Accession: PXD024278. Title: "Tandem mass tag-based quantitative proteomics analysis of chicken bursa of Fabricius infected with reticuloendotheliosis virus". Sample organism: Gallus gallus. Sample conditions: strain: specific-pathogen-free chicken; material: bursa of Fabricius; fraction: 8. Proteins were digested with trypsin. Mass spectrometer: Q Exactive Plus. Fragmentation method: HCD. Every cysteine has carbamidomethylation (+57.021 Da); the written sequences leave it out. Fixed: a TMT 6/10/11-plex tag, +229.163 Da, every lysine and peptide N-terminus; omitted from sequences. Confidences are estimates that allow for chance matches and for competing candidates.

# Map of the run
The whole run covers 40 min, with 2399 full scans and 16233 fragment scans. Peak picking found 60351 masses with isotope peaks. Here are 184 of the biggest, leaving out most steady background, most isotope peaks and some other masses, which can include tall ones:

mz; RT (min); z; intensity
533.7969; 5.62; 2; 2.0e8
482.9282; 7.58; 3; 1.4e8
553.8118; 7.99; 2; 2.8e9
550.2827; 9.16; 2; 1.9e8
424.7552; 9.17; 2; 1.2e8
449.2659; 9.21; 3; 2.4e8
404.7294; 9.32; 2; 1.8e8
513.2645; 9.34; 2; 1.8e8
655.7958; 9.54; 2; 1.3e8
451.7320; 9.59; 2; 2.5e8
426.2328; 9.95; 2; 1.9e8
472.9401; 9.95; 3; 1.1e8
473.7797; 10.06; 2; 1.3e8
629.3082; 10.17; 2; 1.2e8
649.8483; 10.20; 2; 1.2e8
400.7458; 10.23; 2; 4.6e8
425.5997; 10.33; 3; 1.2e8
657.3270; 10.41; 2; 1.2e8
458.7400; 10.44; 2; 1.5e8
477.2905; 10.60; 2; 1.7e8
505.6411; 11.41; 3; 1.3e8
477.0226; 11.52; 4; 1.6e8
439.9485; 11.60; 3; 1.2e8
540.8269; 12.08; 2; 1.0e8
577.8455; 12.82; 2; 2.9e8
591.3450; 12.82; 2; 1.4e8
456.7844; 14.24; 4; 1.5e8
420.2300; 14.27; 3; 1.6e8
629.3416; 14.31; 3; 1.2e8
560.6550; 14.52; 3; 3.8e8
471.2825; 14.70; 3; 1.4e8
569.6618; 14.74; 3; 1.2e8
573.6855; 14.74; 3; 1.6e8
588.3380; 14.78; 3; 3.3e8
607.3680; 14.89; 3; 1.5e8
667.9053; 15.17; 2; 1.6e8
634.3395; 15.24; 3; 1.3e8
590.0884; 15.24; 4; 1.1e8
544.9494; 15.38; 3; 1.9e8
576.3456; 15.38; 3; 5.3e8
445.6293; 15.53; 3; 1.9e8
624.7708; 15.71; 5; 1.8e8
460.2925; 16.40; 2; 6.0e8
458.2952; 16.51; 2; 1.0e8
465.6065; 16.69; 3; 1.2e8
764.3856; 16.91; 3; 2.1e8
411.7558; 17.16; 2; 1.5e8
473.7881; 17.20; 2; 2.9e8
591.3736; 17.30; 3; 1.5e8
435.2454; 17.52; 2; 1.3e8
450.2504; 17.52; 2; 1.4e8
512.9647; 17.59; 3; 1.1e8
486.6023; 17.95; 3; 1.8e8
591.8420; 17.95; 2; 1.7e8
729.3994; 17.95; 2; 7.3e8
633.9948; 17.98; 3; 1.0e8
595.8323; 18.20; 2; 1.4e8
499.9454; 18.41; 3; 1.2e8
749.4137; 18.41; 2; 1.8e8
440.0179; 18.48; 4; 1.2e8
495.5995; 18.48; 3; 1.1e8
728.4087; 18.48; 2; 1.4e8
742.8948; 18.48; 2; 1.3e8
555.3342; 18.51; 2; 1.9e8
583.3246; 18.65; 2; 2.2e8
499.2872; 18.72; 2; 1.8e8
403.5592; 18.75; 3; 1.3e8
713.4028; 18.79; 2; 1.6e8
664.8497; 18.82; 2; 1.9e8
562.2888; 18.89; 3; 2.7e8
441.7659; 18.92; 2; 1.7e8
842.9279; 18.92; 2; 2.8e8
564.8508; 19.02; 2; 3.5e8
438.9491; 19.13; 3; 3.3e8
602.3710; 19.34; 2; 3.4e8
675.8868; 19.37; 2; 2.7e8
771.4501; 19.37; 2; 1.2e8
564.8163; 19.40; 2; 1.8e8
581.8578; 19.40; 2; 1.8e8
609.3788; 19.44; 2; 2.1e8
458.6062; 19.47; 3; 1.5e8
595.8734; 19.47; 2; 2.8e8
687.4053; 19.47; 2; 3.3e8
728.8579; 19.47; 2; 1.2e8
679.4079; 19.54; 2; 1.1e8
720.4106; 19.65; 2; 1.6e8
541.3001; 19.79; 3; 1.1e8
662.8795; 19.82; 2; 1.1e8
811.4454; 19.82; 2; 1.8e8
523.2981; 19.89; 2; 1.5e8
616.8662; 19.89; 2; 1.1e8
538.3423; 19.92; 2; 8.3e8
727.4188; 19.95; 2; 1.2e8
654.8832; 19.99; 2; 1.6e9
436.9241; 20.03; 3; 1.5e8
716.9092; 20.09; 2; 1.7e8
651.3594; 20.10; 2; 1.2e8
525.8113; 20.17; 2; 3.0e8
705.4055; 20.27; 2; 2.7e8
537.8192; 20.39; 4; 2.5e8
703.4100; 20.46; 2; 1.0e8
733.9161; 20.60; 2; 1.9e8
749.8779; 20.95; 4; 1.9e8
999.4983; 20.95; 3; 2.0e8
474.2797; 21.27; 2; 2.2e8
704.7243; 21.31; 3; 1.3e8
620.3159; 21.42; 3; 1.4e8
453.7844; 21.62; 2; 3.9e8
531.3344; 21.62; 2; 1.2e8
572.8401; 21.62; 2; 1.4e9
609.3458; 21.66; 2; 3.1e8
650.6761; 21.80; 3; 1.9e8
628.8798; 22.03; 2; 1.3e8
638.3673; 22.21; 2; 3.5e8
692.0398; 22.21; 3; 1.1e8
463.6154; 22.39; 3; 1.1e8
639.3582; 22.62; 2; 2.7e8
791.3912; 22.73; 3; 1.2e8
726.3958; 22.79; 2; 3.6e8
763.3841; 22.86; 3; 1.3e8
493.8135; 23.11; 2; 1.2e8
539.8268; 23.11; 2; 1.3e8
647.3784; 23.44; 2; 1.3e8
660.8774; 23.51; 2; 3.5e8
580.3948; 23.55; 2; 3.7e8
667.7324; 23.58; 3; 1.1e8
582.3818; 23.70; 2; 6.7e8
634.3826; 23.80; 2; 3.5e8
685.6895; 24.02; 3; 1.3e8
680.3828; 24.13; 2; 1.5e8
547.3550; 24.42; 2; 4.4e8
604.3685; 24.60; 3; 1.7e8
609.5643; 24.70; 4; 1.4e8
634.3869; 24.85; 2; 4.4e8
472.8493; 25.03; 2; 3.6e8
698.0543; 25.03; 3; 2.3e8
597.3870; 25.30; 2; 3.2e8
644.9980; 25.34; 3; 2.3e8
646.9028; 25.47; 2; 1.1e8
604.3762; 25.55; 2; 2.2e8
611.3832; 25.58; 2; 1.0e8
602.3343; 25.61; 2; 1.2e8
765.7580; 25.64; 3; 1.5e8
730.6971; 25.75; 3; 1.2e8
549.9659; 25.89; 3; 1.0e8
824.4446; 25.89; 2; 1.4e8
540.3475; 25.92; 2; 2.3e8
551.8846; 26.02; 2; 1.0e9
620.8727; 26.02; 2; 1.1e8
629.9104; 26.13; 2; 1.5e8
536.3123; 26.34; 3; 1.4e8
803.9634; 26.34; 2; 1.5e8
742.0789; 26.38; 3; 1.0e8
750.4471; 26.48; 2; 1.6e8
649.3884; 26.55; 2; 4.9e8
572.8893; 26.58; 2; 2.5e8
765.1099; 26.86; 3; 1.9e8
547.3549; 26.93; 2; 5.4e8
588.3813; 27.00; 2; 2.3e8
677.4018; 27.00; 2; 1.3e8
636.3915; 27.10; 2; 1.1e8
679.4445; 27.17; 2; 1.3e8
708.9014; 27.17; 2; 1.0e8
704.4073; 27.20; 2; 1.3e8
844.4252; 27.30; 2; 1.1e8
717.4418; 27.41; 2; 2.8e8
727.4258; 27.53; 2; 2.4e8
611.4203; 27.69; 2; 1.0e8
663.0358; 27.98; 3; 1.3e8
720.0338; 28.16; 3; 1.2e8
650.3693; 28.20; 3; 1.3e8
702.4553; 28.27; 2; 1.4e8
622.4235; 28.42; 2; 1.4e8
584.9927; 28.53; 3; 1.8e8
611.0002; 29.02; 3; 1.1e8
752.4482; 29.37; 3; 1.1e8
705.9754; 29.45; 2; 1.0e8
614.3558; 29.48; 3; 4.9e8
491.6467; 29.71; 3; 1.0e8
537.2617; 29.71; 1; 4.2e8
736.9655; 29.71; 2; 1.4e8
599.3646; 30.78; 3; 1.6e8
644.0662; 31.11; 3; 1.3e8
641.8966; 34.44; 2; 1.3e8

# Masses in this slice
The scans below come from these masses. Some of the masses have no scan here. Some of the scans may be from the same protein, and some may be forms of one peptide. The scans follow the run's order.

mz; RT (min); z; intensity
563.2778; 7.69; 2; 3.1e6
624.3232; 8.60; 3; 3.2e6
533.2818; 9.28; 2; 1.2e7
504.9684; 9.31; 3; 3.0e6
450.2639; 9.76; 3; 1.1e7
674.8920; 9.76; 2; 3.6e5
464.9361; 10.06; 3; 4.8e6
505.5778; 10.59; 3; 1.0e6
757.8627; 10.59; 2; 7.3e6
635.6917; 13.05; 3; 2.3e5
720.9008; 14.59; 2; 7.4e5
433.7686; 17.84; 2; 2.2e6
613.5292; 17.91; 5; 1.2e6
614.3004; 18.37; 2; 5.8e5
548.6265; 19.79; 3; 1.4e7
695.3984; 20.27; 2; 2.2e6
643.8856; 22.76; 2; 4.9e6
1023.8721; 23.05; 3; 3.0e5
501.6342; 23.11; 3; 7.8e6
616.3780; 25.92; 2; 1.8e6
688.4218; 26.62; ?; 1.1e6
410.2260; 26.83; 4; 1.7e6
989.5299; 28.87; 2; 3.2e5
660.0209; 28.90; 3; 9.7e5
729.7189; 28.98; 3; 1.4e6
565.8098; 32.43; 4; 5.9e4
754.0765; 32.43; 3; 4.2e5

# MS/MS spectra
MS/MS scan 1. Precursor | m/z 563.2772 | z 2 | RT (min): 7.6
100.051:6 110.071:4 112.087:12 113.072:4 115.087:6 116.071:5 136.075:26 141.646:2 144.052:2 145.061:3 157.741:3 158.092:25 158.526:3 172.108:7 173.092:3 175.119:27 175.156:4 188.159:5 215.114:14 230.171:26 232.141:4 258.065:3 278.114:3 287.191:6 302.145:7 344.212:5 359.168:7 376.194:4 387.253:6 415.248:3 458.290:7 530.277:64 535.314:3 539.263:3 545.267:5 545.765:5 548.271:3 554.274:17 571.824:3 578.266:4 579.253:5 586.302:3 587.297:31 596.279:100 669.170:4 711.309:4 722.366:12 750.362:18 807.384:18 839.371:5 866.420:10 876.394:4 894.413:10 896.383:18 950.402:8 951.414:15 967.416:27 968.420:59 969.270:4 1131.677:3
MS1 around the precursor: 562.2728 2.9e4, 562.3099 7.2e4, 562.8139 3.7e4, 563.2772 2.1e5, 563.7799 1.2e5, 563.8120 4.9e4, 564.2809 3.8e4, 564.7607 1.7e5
Proposed peptides:
1) GGADGYGSGR (confidence 99%)
Source protein: Heterogeneous nuclear ribonucleoprotein A2/B1 (HNRNPA2B1, Q5ZME1)
Peaks accounted for: 112.09 = Imm-R-NH3, 136.08 = Imm-Y, 145.06 = internal-GS, 158.09 = y1-NH3, 175.12 = y1, 215.11 = y2-NH3, 230.17 = intact tag, 232.14 = y2, 278.11 = internal-GYG, 287.19 = b1, 302.15 = y3-NH3, 344.21 = b2, 359.17 = y4-NH3, 376.19 = y4, 387.25 = a3, 415.25 = b3, 530.28 = b4, 554.27 = precursor-H2O^2, 578.27 = y6-H2O, 579.25 = y6-NH3, 587.30 = b5, 596.28 = y6, 711.31 = y7, 722.37 = a6, 750.36 = b6, 807.38 = b7, 839.37 = y9, 866.42 = a8, 894.41 = b8

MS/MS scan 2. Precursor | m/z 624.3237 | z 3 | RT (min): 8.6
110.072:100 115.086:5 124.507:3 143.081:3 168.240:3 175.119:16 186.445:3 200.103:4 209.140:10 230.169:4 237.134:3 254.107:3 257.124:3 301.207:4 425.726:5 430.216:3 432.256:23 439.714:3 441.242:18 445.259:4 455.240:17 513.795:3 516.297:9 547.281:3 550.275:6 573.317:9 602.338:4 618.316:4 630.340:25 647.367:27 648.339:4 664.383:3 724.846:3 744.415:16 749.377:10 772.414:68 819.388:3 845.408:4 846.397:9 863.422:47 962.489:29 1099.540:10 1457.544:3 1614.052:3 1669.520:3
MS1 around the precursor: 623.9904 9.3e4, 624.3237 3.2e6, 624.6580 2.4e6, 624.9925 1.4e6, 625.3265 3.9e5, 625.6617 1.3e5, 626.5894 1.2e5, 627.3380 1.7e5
Proposed peptides: none found

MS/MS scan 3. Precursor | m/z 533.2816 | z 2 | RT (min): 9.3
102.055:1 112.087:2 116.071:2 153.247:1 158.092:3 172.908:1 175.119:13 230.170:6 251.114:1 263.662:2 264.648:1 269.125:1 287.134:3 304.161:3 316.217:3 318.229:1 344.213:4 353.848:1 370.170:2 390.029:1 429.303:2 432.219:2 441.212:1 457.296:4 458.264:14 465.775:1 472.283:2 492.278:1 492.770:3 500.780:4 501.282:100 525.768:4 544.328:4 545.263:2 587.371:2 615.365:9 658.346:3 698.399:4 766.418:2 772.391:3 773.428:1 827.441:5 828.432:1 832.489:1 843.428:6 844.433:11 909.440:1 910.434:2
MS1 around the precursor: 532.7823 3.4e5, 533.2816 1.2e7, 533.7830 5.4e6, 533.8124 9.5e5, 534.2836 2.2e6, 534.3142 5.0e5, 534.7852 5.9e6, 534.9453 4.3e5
Proposed peptides:
1) NISAM[Oxidation]ER (confidence 99%)
Source protein: Actin-related protein 2/3 complex subunit (ARPC1A, Q5ZJI7)
Peaks accounted for: 102.06 = Imm-E, 112.09 = Imm-R-NH3, 158.09 = y1-NH3, 175.12 = y1, 230.17 = intact tag, 287.13 = y2-NH3, 304.16 = y2, 316.22 = a1, 344.21 = b1, 429.30 = a2, 457.30 = b2, 501.28 = precursor-CH4SO^2, 544.33 = b3, 545.26 = y5-CH4SO, 587.37 = a4, 615.37 = b4, 658.35 = y6-CH4SO, 698.40 = b5-CH4SO, 827.44 = b6-CH4SO

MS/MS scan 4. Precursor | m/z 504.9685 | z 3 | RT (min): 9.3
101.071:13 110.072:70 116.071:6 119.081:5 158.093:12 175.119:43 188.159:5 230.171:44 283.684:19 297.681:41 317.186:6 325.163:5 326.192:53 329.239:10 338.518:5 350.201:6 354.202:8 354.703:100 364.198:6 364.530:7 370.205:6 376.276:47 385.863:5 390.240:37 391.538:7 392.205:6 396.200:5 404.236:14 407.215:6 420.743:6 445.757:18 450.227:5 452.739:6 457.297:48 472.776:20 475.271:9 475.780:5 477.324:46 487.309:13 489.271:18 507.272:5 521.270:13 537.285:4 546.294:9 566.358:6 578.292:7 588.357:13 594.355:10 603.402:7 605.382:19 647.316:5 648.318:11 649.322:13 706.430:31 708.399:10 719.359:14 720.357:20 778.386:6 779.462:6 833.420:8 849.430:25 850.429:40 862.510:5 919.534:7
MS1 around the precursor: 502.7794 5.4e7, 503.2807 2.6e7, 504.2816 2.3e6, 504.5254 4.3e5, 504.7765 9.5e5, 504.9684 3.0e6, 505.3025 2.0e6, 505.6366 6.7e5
Proposed peptides:
1) VQHGGVTQTK (confidence 99%)
Source protein: tRNA (adenine(58)-N(1))-methyltransferase catalytic subunit TRMT61A (TRMT61A, F1NZ19)
Peaks accounted for: 101.07 = Imm-Q, 110.07 = Imm-H, 230.17 = intact tag, 297.68 = b3^2, 317.19 = b4-H2O^2, 326.19 = b4^2, 329.24 = b1, 354.70 = b5^2, 376.28 = y1, 404.24 = b6^2, 445.76 = b7-H2O^2, 457.30 = b2, 477.32 = y2, 566.36 = a3, 588.36 = y3-NH3, 594.36 = b3, 605.38 = y3, 706.43 = y4, 708.40 = b5, 919.53 = y7

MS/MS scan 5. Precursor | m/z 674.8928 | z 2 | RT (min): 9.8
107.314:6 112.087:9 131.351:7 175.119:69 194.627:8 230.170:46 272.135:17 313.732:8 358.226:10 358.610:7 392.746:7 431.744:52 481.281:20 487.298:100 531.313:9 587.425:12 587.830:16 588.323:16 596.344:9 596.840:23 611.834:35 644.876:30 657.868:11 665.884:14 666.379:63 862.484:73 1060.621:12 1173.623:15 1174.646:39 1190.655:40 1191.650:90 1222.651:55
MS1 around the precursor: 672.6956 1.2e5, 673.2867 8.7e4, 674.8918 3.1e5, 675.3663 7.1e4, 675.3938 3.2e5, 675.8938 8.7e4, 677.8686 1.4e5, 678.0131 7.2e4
Proposed peptides:
1) KCDVVNR (confidence 90%)
Source protein: Isoamyl acetate-hydrolyzing esterase 1 homolog (IAH1, A0A8V0XIU4)
Peaks accounted for: 112.09 = Imm-R-NH3, 175.12 = y1, 230.17 = intact tag, 272.14 = y2-NH3, 481.28 = b4^2, 487.30 = y4, 587.43 = b1, 587.83 = b6^2, 665.88 = precursor-H2O^2, 666.38 = precursor-NH3^2, 862.48 = b3, 1060.62 = b5, 1174.65 = b6

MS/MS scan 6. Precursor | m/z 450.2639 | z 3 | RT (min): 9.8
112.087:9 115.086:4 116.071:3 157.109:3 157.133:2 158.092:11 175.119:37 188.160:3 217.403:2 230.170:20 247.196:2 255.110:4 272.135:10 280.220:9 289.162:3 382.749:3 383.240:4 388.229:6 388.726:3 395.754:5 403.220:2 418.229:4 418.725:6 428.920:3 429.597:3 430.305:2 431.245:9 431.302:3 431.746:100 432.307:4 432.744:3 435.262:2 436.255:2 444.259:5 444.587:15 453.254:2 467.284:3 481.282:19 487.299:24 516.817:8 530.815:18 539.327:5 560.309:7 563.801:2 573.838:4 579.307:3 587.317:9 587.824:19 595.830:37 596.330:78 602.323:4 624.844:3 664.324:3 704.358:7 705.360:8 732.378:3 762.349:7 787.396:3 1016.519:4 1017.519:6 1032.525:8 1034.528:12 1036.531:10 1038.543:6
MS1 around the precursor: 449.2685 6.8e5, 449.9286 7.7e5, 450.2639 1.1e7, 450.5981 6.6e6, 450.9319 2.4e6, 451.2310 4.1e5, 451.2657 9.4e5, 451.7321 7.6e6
Same neutral mass as scan 5, in a different charge state and at about the same time. Recurring here: that scan's b4^2, y1 and y4.
Proposed peptides:
1) KCDVVNR (confidence 99%)
Source protein: Isoamyl acetate-hydrolyzing esterase 1 homolog (IAH1, A0A8V0XIU4)
Peaks accounted for: 112.09 = Imm-R-NH3, 157.11 = y1-H2O, 158.09 = y1-NH3, 175.12 = y1, 230.17 = intact tag, 272.14 = y2-NH3, 289.16 = y2, 388.23 = y3, 431.75 = b3^2, 444.26 = precursor-H2O^3, 444.59 = precursor-NH3^3, 481.28 = b4^2, 487.30 = y4, 530.82 = b5^2, 602.32 = y5, 762.35 = y6

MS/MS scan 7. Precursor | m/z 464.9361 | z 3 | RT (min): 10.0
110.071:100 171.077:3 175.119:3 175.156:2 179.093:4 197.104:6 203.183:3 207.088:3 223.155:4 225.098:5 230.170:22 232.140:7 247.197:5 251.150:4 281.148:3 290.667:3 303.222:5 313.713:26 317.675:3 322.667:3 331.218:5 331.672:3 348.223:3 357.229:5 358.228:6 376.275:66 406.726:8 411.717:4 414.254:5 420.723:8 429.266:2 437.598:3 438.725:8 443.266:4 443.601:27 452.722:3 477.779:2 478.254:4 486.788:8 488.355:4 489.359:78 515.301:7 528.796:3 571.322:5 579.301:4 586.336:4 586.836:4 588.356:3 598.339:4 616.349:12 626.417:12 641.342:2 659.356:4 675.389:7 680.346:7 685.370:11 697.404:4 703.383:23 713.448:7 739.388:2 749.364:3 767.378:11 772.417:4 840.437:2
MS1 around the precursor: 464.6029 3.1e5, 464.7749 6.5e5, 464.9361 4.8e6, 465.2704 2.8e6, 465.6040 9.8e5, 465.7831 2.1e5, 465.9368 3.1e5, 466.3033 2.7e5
Proposed peptides:
1) TM[Oxidation]TTSHLK (confidence 99%)
Source protein: Dr1-associated corepressor (LOC107050177, A0A8V0X1U5)
Peaks accounted for: 110.07 = Imm-H, 197.10 = internal-SH-CO, 207.09 = internal-SH-H2O, 223.16 = internal-HL-CO, 225.10 = internal-SH, 230.17 = intact tag, 251.15 = internal-HL, 303.22 = a1, 313.71 = y3^2, 331.22 = b1, 348.22 = y4-H2O^2, 357.23 = y4^2, 376.28 = y1, 414.25 = b2-CH4SO, 443.60 = precursor-CH4SO^3, 452.72 = b6^2, 478.25 = b2, 489.36 = y2, 515.30 = b3-CH4SO, 579.30 = b3, 616.35 = b4-CH4SO, 626.42 = y3, 680.35 = b4, 703.38 = b5-CH4SO, 713.45 = y4, 739.39 = a5, 749.36 = b5-H2O, 767.38 = b5, 840.44 = b6-CH4SO

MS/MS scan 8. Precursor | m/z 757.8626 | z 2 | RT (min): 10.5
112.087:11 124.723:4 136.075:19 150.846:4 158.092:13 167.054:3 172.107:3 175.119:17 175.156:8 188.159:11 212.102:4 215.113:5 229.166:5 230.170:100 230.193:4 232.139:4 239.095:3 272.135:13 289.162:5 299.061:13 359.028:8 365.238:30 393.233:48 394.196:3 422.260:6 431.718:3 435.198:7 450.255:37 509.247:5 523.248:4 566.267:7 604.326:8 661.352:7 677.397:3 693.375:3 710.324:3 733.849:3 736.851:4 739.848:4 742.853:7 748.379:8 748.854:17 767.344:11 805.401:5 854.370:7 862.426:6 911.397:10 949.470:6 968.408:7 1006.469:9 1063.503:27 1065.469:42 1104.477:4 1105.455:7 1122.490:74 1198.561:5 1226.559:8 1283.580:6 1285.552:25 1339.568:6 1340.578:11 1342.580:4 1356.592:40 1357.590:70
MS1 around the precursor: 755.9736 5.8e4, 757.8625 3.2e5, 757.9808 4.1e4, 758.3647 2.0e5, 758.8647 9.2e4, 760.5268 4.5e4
Proposed peptides:
1) YGPGGSGGSGGYGGR (confidence 99%)
Source protein: Heterogeneous nuclear ribonucleoprotein A2/B1 (HNRNPA2B1, Q5ZME1)
Peaks accounted for: 112.09 = Imm-R-NH3, 136.08 = Imm-Y, 158.09 = y1-NH3, 175.12 = y1, 212.10 = internal-GPG, 215.11 = y2-NH3, 230.17 = intact tag, 232.14 = y2, 272.14 = y3-NH3, 289.16 = y3, 365.24 = a1, 393.23 = b1, 422.26 = a2, 435.20 = y4-NH3, 450.26 = b2, 509.25 = y5, 566.27 = y6, 604.33 = b4, 661.35 = b5, 710.32 = y8, 748.38 = b6, 748.85 = precursor-H2O^2, 767.34 = y9, 805.40 = b7, 854.37 = y10, 862.43 = b8, 911.40 = y11, 949.47 = b9, 968.41 = y12, 1006.47 = b10, 1063.50 = b11, 1065.47 = y13, 1104.48 = y14-H2O, 1105.46 = y14-NH3, 1122.49 = y14, 1198.56 = a12, 1226.56 = b12, 1283.58 = b13

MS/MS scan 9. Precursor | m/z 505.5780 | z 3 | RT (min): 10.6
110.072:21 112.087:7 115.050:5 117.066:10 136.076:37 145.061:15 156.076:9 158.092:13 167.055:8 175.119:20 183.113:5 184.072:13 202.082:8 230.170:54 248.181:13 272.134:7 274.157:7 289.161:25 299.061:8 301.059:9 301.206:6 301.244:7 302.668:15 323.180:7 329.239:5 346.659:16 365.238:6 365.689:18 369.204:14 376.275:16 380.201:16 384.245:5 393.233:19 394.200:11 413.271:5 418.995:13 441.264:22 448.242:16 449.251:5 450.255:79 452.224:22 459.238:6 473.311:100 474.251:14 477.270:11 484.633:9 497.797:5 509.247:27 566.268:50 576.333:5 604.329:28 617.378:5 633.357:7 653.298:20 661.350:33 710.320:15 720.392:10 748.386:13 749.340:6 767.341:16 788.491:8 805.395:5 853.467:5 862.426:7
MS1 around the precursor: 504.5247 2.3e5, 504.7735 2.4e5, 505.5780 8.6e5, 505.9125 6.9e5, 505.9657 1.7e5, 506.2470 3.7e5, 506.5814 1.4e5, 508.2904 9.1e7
The same neutral mass as scan 8, at another charge and at about the same time. Shared peaks include that scan's b6, b8, y1, y3, y5, y6, y8 and y9.
Proposed peptides:
1) YGPGGSGGSGGYGGR (confidence 99%)
Source protein: Heterogeneous nuclear ribonucleoprotein A2/B1 (HNRNPA2B1, Q5ZME1)
Peaks accounted for: 112.09 = Imm-R-NH3, 115.05 = internal-GG, 117.07 = internal-GS-CO, 136.08 = Imm-Y, 145.06 = internal-GS, 158.09 = y1-NH3, 175.12 = y1, 184.07 = internal-GGS-H2O, 202.08 = internal-GGS, 230.17 = intact tag, 272.13 = y3-NH3, 289.16 = y3, 346.66 = y8-H2O^2, 365.24 = a1, 393.23 = b1, 450.26 = b2, 452.22 = y4, 509.25 = y5, 566.27 = y6, 576.33 = a4, 604.33 = b4, 633.36 = a5, 653.30 = y7, 661.35 = b5, 710.32 = y8, 720.39 = a6, 748.39 = b6, 767.34 = y9, 862.43 = b8

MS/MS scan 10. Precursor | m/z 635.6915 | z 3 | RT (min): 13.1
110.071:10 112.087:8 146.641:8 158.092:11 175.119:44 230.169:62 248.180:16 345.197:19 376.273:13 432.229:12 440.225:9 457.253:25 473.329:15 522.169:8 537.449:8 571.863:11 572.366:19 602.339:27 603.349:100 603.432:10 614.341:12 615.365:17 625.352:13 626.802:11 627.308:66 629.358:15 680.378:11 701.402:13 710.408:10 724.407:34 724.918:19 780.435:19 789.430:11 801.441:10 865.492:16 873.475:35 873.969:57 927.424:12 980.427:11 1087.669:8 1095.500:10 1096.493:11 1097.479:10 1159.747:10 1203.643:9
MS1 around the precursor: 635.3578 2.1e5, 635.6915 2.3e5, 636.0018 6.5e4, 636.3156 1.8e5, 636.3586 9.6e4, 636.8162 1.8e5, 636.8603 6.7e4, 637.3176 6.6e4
Proposed peptides:
1) DSLGVSSSQKPGQR via the M+1 peak (confidence 99%)
Source protein: YEATS domain-containing protein 2 (YEATS2, A0A8V0ZZB1)
Peaks accounted for: 112.09 = Imm-R-NH3, 158.09 = y1-NH3, 175.12 = y1, 230.17 = intact tag, 345.20 = b1, 432.23 = b2, 440.23 = y4-NH3, 457.25 = y4, 602.34 = b4, 629.36 = precursor-H2O^3, 680.38 = y11^2, 701.40 = b5, 724.41 = b10^2, 780.44 = y13^2, 801.44 = b12^2, 865.49 = b13^2, 1203.64 = y9

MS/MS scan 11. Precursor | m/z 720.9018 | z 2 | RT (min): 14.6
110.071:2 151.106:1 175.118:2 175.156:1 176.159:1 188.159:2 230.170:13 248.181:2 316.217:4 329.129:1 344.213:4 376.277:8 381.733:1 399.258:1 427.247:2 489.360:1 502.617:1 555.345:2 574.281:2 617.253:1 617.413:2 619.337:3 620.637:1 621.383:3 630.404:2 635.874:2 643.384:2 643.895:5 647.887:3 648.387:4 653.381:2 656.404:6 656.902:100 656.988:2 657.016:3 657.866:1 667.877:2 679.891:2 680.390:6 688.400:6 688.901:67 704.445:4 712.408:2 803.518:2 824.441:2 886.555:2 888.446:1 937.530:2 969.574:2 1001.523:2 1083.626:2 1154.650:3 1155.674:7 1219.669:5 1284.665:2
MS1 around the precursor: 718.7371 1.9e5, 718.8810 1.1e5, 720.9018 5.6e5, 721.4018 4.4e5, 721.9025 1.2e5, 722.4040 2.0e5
Proposed peptides:
1) NM[Oxidation]M[Oxidation]VSQLK (confidence 90%)
Source protein: Actin-related protein 2/3 complex subunit (ARPC1A, Q5ZJI7)
Peaks accounted for: 230.17 = intact tag, 316.22 = a1, 344.21 = b1, 376.28 = y1, 427.25 = b2-CH4SO, 489.36 = y2, 574.28 = b3-CH4SO, 617.41 = y3, 688.90 = precursor-CH4SO^2, 704.45 = y4, 803.52 = y5, 886.56 = y6-CH4SO, 888.45 = b6-CH4SO, 1001.52 = b7-CH4SO

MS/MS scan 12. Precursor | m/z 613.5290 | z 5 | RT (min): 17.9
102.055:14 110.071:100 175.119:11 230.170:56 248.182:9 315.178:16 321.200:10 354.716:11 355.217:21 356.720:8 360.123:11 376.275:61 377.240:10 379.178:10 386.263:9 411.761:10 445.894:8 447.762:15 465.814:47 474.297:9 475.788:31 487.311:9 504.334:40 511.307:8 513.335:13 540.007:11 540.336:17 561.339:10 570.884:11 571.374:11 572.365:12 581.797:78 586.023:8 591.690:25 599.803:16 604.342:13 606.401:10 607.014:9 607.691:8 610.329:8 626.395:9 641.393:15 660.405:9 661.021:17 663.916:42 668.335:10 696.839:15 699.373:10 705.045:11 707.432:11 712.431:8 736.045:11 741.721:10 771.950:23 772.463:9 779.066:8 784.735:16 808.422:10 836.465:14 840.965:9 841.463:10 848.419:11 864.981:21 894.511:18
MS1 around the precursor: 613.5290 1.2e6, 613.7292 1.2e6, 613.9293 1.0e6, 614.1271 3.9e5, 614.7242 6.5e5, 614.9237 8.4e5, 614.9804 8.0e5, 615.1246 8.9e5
Proposed peptides:
1) MLVKPLADSEEGHDNQEAHQK (confidence 99%)
Source protein: Nuclear receptor coactivator (NCOA2, A0A8V0XK21)
Peaks accounted for: 102.06 = Imm-E, 110.07 = Imm-H, 230.17 = intact tag, 321.20 = y3^2, 356.72 = y4^2, 376.28 = y1, 445.89 = y9^3, 465.81 = b4^2, 474.30 = b2, 487.31 = y2-NH3, 504.33 = y2, 570.88 = b6^2, 599.80 = y8^2, 606.40 = b7^2, 641.39 = y3, 661.02 = b14^3, 663.92 = b8^2, 668.34 = y9^2, 696.84 = y10^2, 707.43 = b9^2, 712.43 = y4, 741.72 = b16^3, 771.95 = b10^2, 784.74 = b17^3, 808.42 = b18^3, 836.47 = b11^2, 841.46 = y5, 864.98 = b12^2

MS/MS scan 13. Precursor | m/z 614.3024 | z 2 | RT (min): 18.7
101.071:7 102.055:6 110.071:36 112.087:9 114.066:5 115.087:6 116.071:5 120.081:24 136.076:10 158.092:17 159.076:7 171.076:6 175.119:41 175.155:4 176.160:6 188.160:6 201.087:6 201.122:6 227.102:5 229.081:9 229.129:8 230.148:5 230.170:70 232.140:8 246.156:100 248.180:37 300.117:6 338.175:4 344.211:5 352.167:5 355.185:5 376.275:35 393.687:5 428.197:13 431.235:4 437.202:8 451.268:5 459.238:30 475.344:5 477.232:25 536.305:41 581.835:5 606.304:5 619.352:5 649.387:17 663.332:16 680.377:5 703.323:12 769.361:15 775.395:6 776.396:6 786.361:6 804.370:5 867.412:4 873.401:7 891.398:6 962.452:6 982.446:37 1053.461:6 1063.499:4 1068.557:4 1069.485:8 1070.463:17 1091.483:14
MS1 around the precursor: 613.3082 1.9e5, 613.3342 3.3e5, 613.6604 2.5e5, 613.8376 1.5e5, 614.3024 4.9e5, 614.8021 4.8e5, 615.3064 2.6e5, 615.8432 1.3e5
Proposed peptides:
1) GGN[Deamidated]FGFGDAR (confidence 99%)
Source protein: Heterogeneous nuclear ribonucleoprotein A2/B1 (HNRNPA2B1, Q5ZME1)
Peaks accounted for: 112.09 = Imm-R-NH3, 120.08 = Imm-F, 158.09 = y1-NH3, 175.12 = y1, 229.13 = y2-NH3, 230.17 = intact tag, 246.16 = y2, 344.21 = b2, 352.17 = internal-FGF, 459.24 = b3, 606.30 = b4, 663.33 = b5, 769.36 = y7, 867.41 = b7, 982.45 = b8

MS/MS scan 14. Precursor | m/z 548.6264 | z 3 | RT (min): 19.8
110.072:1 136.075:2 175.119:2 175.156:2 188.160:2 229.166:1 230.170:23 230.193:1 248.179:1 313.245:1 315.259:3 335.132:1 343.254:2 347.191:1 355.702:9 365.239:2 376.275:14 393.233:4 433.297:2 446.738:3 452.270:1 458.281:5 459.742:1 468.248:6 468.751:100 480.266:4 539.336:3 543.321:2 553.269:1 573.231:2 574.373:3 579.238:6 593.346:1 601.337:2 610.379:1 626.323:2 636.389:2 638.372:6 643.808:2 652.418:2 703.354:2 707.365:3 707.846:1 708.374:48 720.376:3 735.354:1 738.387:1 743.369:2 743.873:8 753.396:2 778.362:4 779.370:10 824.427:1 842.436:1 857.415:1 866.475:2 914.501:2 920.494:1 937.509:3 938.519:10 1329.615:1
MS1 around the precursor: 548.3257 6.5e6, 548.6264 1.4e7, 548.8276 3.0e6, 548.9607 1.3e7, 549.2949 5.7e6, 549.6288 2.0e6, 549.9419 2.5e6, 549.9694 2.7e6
Proposed peptides: no reliable match

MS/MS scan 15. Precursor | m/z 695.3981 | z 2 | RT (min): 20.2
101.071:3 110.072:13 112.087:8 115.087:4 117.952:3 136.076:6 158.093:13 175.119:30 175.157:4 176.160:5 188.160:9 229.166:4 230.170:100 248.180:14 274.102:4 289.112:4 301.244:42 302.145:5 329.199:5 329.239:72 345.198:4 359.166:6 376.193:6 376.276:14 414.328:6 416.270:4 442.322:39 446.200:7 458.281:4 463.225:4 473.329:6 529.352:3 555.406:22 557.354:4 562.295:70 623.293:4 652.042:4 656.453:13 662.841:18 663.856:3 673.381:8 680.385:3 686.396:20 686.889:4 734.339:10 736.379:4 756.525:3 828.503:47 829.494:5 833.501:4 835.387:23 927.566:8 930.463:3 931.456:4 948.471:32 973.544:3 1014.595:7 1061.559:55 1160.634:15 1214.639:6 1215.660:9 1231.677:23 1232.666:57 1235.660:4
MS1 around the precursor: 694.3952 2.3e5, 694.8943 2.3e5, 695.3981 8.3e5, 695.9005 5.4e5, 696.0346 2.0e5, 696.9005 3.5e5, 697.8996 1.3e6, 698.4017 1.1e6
Proposed peptides:
1) VILTGDVSGGSR (confidence 99%)
Source protein: Sortilin (SORT1, A0A8V0ZV62)
Peaks accounted for: 112.09 = Imm-R-NH3, 158.09 = y1-NH3, 175.12 = y1, 230.17 = intact tag, 274.10 = internal-TGD, 289.11 = internal-SGGS, 301.24 = a1, 302.15 = y3-NH3, 329.24 = b1, 359.17 = y4-NH3, 376.19 = y4, 414.33 = a2, 442.32 = b2, 446.20 = y5-NH3, 463.23 = y5, 555.41 = b3, 562.30 = y6, 656.45 = b4, 686.40 = precursor-H2O^2, 686.89 = precursor-NH3^2, 734.34 = y8, 828.50 = b6, 835.39 = y9, 927.57 = b7, 930.46 = y10-H2O, 931.46 = y10-NH3, 948.47 = y10, 1014.60 = b8, 1061.56 = y11

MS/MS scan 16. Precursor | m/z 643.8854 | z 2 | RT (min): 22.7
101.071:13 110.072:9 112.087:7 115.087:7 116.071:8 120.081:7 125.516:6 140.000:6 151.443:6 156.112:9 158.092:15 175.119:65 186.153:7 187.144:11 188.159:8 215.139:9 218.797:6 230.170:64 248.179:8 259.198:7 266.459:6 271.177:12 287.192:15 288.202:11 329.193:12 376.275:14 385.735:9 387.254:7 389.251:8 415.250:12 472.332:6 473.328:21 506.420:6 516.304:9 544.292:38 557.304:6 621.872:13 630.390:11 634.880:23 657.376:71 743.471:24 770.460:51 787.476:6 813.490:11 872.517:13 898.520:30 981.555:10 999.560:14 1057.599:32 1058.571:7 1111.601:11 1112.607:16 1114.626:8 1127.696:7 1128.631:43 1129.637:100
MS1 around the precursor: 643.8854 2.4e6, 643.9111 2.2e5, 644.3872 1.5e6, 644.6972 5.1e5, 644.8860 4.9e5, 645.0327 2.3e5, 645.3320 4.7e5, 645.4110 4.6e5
Proposed peptides:
1) GQELLQTLR (confidence 99%)
Source protein: Secernin-2 (SCRN2, A0A8V0ZU99)
Peaks accounted for: 101.07 = Imm-Q, 112.09 = Imm-R-NH3, 158.09 = y1-NH3, 175.12 = y1, 187.14 = internal-TL-CO, 215.14 = internal-TL, 230.17 = intact tag, 259.20 = a1, 271.18 = y2-NH3, 287.19 = b1, 288.20 = y2, 387.25 = a2, 389.25 = y3, 415.25 = b2, 544.29 = b3, 630.39 = y5, 634.88 = precursor-H2O^2, 657.38 = b4, 743.47 = y6, 770.46 = b5, 872.52 = y7, 898.52 = b6, 981.56 = b7-H2O, 999.56 = b7

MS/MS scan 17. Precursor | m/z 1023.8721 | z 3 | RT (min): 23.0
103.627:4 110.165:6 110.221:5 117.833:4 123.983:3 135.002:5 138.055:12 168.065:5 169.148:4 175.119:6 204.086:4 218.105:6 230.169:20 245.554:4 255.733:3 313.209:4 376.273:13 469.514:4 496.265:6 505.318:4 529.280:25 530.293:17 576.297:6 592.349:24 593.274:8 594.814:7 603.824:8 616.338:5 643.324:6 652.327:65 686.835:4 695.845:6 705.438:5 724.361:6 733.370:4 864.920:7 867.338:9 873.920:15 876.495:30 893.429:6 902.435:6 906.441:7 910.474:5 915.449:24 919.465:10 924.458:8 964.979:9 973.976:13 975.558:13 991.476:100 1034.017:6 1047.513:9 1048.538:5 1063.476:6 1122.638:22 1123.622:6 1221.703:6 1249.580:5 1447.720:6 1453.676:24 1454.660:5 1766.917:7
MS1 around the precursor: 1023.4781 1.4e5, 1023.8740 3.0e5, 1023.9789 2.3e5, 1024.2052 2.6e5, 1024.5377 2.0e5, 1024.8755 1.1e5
Proposed peptides:
1) NKENDEN[Deamidated]SGPTTTVFVGNISEK via the M+1 peak (confidence 90%)
Source protein: RNA-binding protein 25 (RBM25, A0A8V0ZFJ7)
Peaks accounted for: 230.17 = intact tag, 376.27 = y1, 505.32 = y2, 530.29 = b5^2, 592.35 = y3, 594.81 = b6^2, 643.32 = b7-H2O^2, 652.33 = b7^2, 686.84 = b8-H2O^2, 695.85 = b8^2, 705.44 = y4, 724.36 = b9^2, 864.92 = b12-H2O^2, 873.92 = b12^2, 876.50 = y6, 915.45 = b13-H2O^2, 924.46 = b13^2, 964.98 = b14-H2O^2, 973.98 = b14^2, 975.56 = y7, 1047.51 = b15^2, 1122.64 = y8, 1221.70 = y9, 1447.72 = b9

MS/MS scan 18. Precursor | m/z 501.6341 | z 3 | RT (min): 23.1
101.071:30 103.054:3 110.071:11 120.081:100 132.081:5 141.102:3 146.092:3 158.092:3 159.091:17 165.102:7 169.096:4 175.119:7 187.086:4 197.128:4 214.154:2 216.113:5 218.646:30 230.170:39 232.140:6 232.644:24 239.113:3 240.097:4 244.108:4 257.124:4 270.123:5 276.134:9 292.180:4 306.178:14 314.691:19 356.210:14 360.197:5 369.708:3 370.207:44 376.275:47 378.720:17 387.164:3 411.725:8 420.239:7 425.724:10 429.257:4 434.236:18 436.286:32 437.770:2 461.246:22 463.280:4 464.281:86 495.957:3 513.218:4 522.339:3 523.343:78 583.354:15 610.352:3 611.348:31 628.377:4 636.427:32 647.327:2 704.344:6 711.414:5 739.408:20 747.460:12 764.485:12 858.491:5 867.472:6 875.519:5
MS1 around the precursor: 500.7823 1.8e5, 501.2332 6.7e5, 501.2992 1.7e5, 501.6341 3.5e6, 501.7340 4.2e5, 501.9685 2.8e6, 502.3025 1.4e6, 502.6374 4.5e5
Proposed peptides:
1) PHFQQLFK (confidence 99%)
Source protein: LIM domain containing 2 (LIMD2, A0A8V0ZL80)
Peaks accounted for: 101.07 = Imm-Q, 110.07 = Imm-H, 120.08 = Imm-F, 230.17 = intact tag, 232.64 = b2^2, 257.12 = internal-QQ, 276.13 = internal-FQ, 306.18 = b3^2, 370.21 = b4^2, 376.28 = y1, 425.72 = b5-NH3^2, 434.24 = b5^2, 436.29 = a2, 464.28 = b2, 495.96 = precursor-NH3^3, 523.34 = y2, 583.35 = a3, 611.35 = b3, 636.43 = y3, 711.41 = a4, 739.41 = b4, 747.46 = y4-NH3, 764.49 = y4, 867.47 = b5, 875.52 = y5-NH3

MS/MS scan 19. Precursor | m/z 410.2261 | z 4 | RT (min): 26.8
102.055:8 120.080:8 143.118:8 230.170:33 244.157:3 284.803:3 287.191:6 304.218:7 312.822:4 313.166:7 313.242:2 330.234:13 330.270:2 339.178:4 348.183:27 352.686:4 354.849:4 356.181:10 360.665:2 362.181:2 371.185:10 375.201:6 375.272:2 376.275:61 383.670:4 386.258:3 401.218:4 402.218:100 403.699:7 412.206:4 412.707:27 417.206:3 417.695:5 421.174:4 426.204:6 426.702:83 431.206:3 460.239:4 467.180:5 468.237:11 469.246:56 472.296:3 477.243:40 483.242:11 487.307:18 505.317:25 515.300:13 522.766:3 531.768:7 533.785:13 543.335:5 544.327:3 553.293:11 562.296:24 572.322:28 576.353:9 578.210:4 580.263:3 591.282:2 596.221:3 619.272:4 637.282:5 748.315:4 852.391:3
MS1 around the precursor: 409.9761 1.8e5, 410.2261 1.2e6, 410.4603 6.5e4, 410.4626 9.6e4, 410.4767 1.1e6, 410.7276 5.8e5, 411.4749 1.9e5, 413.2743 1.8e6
Proposed peptides: no peptide assigned

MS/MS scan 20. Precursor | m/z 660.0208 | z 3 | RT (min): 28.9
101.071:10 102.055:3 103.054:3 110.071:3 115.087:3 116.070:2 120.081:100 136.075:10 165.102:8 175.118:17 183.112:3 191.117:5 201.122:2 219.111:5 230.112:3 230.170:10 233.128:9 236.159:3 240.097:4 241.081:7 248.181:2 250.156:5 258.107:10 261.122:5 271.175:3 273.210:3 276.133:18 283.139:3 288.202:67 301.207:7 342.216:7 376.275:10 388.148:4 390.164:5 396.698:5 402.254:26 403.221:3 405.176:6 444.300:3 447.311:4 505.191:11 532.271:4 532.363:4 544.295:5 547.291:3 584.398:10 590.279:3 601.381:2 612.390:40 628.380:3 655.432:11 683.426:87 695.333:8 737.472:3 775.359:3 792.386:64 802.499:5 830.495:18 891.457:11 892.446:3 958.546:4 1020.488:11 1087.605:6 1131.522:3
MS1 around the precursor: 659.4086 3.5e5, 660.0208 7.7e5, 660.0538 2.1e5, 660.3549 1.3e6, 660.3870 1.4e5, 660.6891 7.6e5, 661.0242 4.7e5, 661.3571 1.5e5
Proposed peptides:
1) ATPLAFQEVPYEDIR (confidence 99%)
Source protein: Matrix metallopeptidase 15 (MMP15, A0A8V0ZHT0)
Peaks accounted for: 101.07 = Imm-Q, 102.06 = Imm-E, 120.08 = Imm-F, 136.08 = Imm-Y, 175.12 = y1, 191.12 = internal-AF-CO, 219.11 = internal-AF, 230.11 = internal-QE-CO, 230.17 = intact tag, 233.13 = internal-PY-CO, 240.10 = internal-QE-H2O, 258.11 = internal-QE, 261.12 = internal-PY, 271.18 = y2-NH3, 273.21 = a1, 276.13 = internal-FQ, 288.20 = y2, 301.21 = b1, 390.16 = internal-PYE, 396.70 = y6^2, 402.25 = b2, 405.18 = internal-FQE, 505.19 = internal-PYED, 532.27 = y4, 584.40 = a4, 612.39 = b4, 655.43 = a5, 683.43 = b5, 695.33 = y5, 775.36 = y6-NH3, 792.39 = y6, 802.50 = a6, 830.50 = b6, 891.46 = y7, 958.55 = b7, 1020.49 = y8, 1087.61 = b8, 1131.52 = y9-NH3

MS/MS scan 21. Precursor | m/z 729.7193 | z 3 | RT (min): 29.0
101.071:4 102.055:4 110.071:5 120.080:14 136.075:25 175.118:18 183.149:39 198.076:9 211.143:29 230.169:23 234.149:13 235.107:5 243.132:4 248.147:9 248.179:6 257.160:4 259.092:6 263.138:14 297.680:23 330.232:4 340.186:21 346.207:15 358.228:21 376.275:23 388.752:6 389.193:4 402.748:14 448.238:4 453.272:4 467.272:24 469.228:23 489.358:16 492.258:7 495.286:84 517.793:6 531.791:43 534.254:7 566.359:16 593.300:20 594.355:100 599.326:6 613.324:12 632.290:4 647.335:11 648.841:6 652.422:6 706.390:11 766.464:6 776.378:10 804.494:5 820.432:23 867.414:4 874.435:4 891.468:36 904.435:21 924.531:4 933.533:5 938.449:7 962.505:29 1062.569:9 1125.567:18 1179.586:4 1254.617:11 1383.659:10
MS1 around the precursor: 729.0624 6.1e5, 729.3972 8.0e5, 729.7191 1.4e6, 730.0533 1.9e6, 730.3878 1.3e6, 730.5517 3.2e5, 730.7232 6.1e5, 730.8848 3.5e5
Proposed peptides:
1) QHVPLEEYAANLTSMVR (confidence 99%)
Source protein: Isoamyl acetate-hydrolyzing esterase 1 homolog (IAH1, A0A8V0XIU4)
Peaks accounted for: 101.07 = Imm-Q, 102.06 = Imm-E, 110.07 = Imm-H, 136.08 = Imm-Y, 175.12 = y1, 183.15 = internal-PL-CO, 211.14 = internal-PL, 230.17 = intact tag, 235.11 = internal-YA, 243.13 = internal-LE, 248.15 = b2^2, 257.16 = y2-NH3, 259.09 = internal-EE, 297.68 = b3^2, 330.23 = a1, 340.19 = internal-PLE, 346.21 = b4^2, 358.23 = b1, 402.75 = b5^2, 467.27 = b6^2, 469.23 = internal-PLEE, 492.26 = y4, 495.29 = b2, 531.79 = b7^2, 566.36 = a3, 593.30 = y5, 594.36 = b3, 613.32 = b8^2, 632.29 = internal-PLEEY, 648.84 = b9^2, 706.39 = y6, 804.49 = b5, 820.43 = y7, 874.44 = y8-NH3, 891.47 = y8, 933.53 = b6, 962.51 = y9, 1062.57 = b7, 1125.57 = y10, 1254.62 = y11, 1383.66 = y12

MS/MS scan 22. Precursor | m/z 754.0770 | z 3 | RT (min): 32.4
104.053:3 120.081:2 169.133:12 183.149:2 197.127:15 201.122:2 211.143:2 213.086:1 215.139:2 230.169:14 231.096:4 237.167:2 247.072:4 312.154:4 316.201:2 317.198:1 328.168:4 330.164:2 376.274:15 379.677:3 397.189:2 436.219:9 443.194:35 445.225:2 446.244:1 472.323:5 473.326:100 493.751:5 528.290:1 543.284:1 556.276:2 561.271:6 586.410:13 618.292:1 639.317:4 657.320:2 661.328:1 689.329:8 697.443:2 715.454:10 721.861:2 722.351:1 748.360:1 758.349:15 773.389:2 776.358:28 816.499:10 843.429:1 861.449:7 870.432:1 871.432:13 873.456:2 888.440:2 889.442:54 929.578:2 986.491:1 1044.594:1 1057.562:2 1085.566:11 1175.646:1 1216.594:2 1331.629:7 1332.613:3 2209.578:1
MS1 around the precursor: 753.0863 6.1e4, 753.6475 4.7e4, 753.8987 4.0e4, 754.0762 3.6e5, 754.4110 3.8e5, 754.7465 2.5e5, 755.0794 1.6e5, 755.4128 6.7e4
Proposed peptides:
1) SEDGASLPVMDLTELPK (confidence 99%)
Source protein: BRCA1-associated protein (BRAP, A0A8V0ZZ54)
Peaks accounted for: 104.05 = Imm-M, 169.13 = internal-PV-CO, 183.15 = internal-LP-CO, 197.13 = internal-PV, 201.12 = internal-SL, 211.14 = internal-LP, 213.09 = internal-TE-H2O, 215.14 = internal-LT, 230.17 = intact tag, 231.10 = internal-TE, 237.17 = y2^2, 247.07 = internal-MD, 312.15 = internal-DLT-H2O, 317.20 = b1, 328.17 = internal-PVM, 330.16 = internal-DLT, 376.27 = y1, 443.19 = internal-PVMD, 446.24 = b2, 473.33 = y2, 556.28 = internal-PVMDL, 561.27 = b3, 586.41 = y3, 618.29 = b4, 657.32 = internal-PVMDLT, 661.33 = a5, 689.33 = b5, 697.44 = y4-H2O, 715.45 = y4, 748.36 = a6, 758.35 = b6-H2O, 776.36 = b6, 816.50 = y5, 861.45 = a7, 871.43 = b7-H2O, 889.44 = b7, 929.58 = y6, 986.49 = b8, 1044.59 = y7, 1057.56 = a9, 1085.57 = b9, 1175.65 = y8, 1216.59 = b10, 1331.63 = b11

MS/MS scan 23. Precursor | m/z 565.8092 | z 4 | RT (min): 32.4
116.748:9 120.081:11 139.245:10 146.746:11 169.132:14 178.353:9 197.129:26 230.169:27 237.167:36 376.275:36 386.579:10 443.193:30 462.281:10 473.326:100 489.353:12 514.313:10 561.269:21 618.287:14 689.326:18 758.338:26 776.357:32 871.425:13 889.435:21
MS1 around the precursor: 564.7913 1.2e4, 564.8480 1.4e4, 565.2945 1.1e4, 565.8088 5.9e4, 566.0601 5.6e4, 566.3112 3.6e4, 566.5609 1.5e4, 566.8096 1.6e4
The same neutral mass as scan 22, in a different charge state and at about the same time. Recurring here: scan 22's b3, b4, b5, b6, b7, y1, y2 and y2^2.
Proposed peptides:
1) SEDGASLPVMDLTELPK (confidence 90%)
Source protein: BRCA1-associated protein (BRAP, A0A8V0ZZ54)
Peaks accounted for: 169.13 = internal-PV-CO, 197.13 = internal-PV, 230.17 = intact tag, 237.17 = y2^2, 376.28 = y1, 443.19 = internal-PVMD, 473.33 = y2, 561.27 = b3, 618.29 = b4, 689.33 = b5, 776.36 = b6, 871.43 = b7-H2O, 889.44 = b7

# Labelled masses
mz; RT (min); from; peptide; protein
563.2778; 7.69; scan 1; GGADGYGSGR; HNRNPA2B1
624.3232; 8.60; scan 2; not assigned; -
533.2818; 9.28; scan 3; NISAM[Oxidation]ER; ARPC1A
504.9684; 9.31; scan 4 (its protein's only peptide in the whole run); VQHGGVTQTK; TRMT61A (rests on one peptide)
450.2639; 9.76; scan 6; KCDVVNR; IAH1
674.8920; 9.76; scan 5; KCDVVNR; IAH1
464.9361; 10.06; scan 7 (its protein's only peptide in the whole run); TM[Oxidation]TTSHLK; Dr1-associated corepressor (A0A8V0X1U5) (rests on one peptide)
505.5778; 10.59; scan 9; YGPGGSGGSGGYGGR; HNRNPA2B1
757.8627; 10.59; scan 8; YGPGGSGGSGGYGGR; HNRNPA2B1
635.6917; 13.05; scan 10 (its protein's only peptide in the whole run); DSLGVSSSQKPGQR via the M+1 peak; YEATS2 (rests on one peptide)
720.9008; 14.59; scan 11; NM[Oxidation]M[Oxidation]VSQLK; ARPC1A
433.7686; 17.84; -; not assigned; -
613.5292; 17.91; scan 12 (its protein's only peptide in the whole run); MLVKPLADSEEGHDNQEAHQK; NCOA2 (rests on one peptide)
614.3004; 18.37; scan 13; GGN[Deamidated]FGFGDAR; HNRNPA2B1
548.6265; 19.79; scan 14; not assigned; -
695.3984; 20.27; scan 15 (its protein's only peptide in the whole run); VILTGDVSGGSR; SORT1 (rests on one peptide)
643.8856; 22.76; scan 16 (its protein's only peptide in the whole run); GQELLQTLR; SCRN2 (rests on one peptide)
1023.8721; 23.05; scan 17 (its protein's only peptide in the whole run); NKENDEN[Deamidated]SGPTTTVFVGNISEK via the M+1 peak; RBM25 (rests on one peptide)
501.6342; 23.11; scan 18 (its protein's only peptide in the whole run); PHFQQLFK; LIMD2 (rests on one peptide)
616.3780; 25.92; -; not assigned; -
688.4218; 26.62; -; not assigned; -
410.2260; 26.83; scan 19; not assigned; -
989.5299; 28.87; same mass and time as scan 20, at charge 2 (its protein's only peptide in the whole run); ATPLAFQEVPYEDIR; MMP15 (rests on one peptide)
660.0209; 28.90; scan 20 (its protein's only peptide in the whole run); ATPLAFQEVPYEDIR; MMP15 (rests on one peptide)
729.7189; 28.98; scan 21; QHVPLEEYAANLTSMVR; IAH1
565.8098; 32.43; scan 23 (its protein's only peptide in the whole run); SEDGASLPVMDLTELPK; BRAP (rests on one peptide)
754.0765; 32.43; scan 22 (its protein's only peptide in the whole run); SEDGASLPVMDLTELPK; BRAP (rests on one peptide)

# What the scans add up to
- Scans 1, 8, 9 and 13: 3 peptides of Heterogeneous nuclear ribonucleoprotein A2/B1 (HNRNPA2B1, Q5ZME1). These scans cover residues 200-209, 225-234 and 332-346 of its 349 residues.
- Scans 3 and 11: 2 peptides of Actin-related protein 2/3 complex subunit (ARPC1A, Q5ZJI7). These scans cover residues 236-243 and 296-302 of its 370 residues.
- Scans 5, 6 and 21: 2 peptides of Isoamyl acetate-hydrolyzing esterase 1 homolog (IAH1, A0A8V0XIU4). These scans cover residues 112-118 and 166-182 of its 315 residues.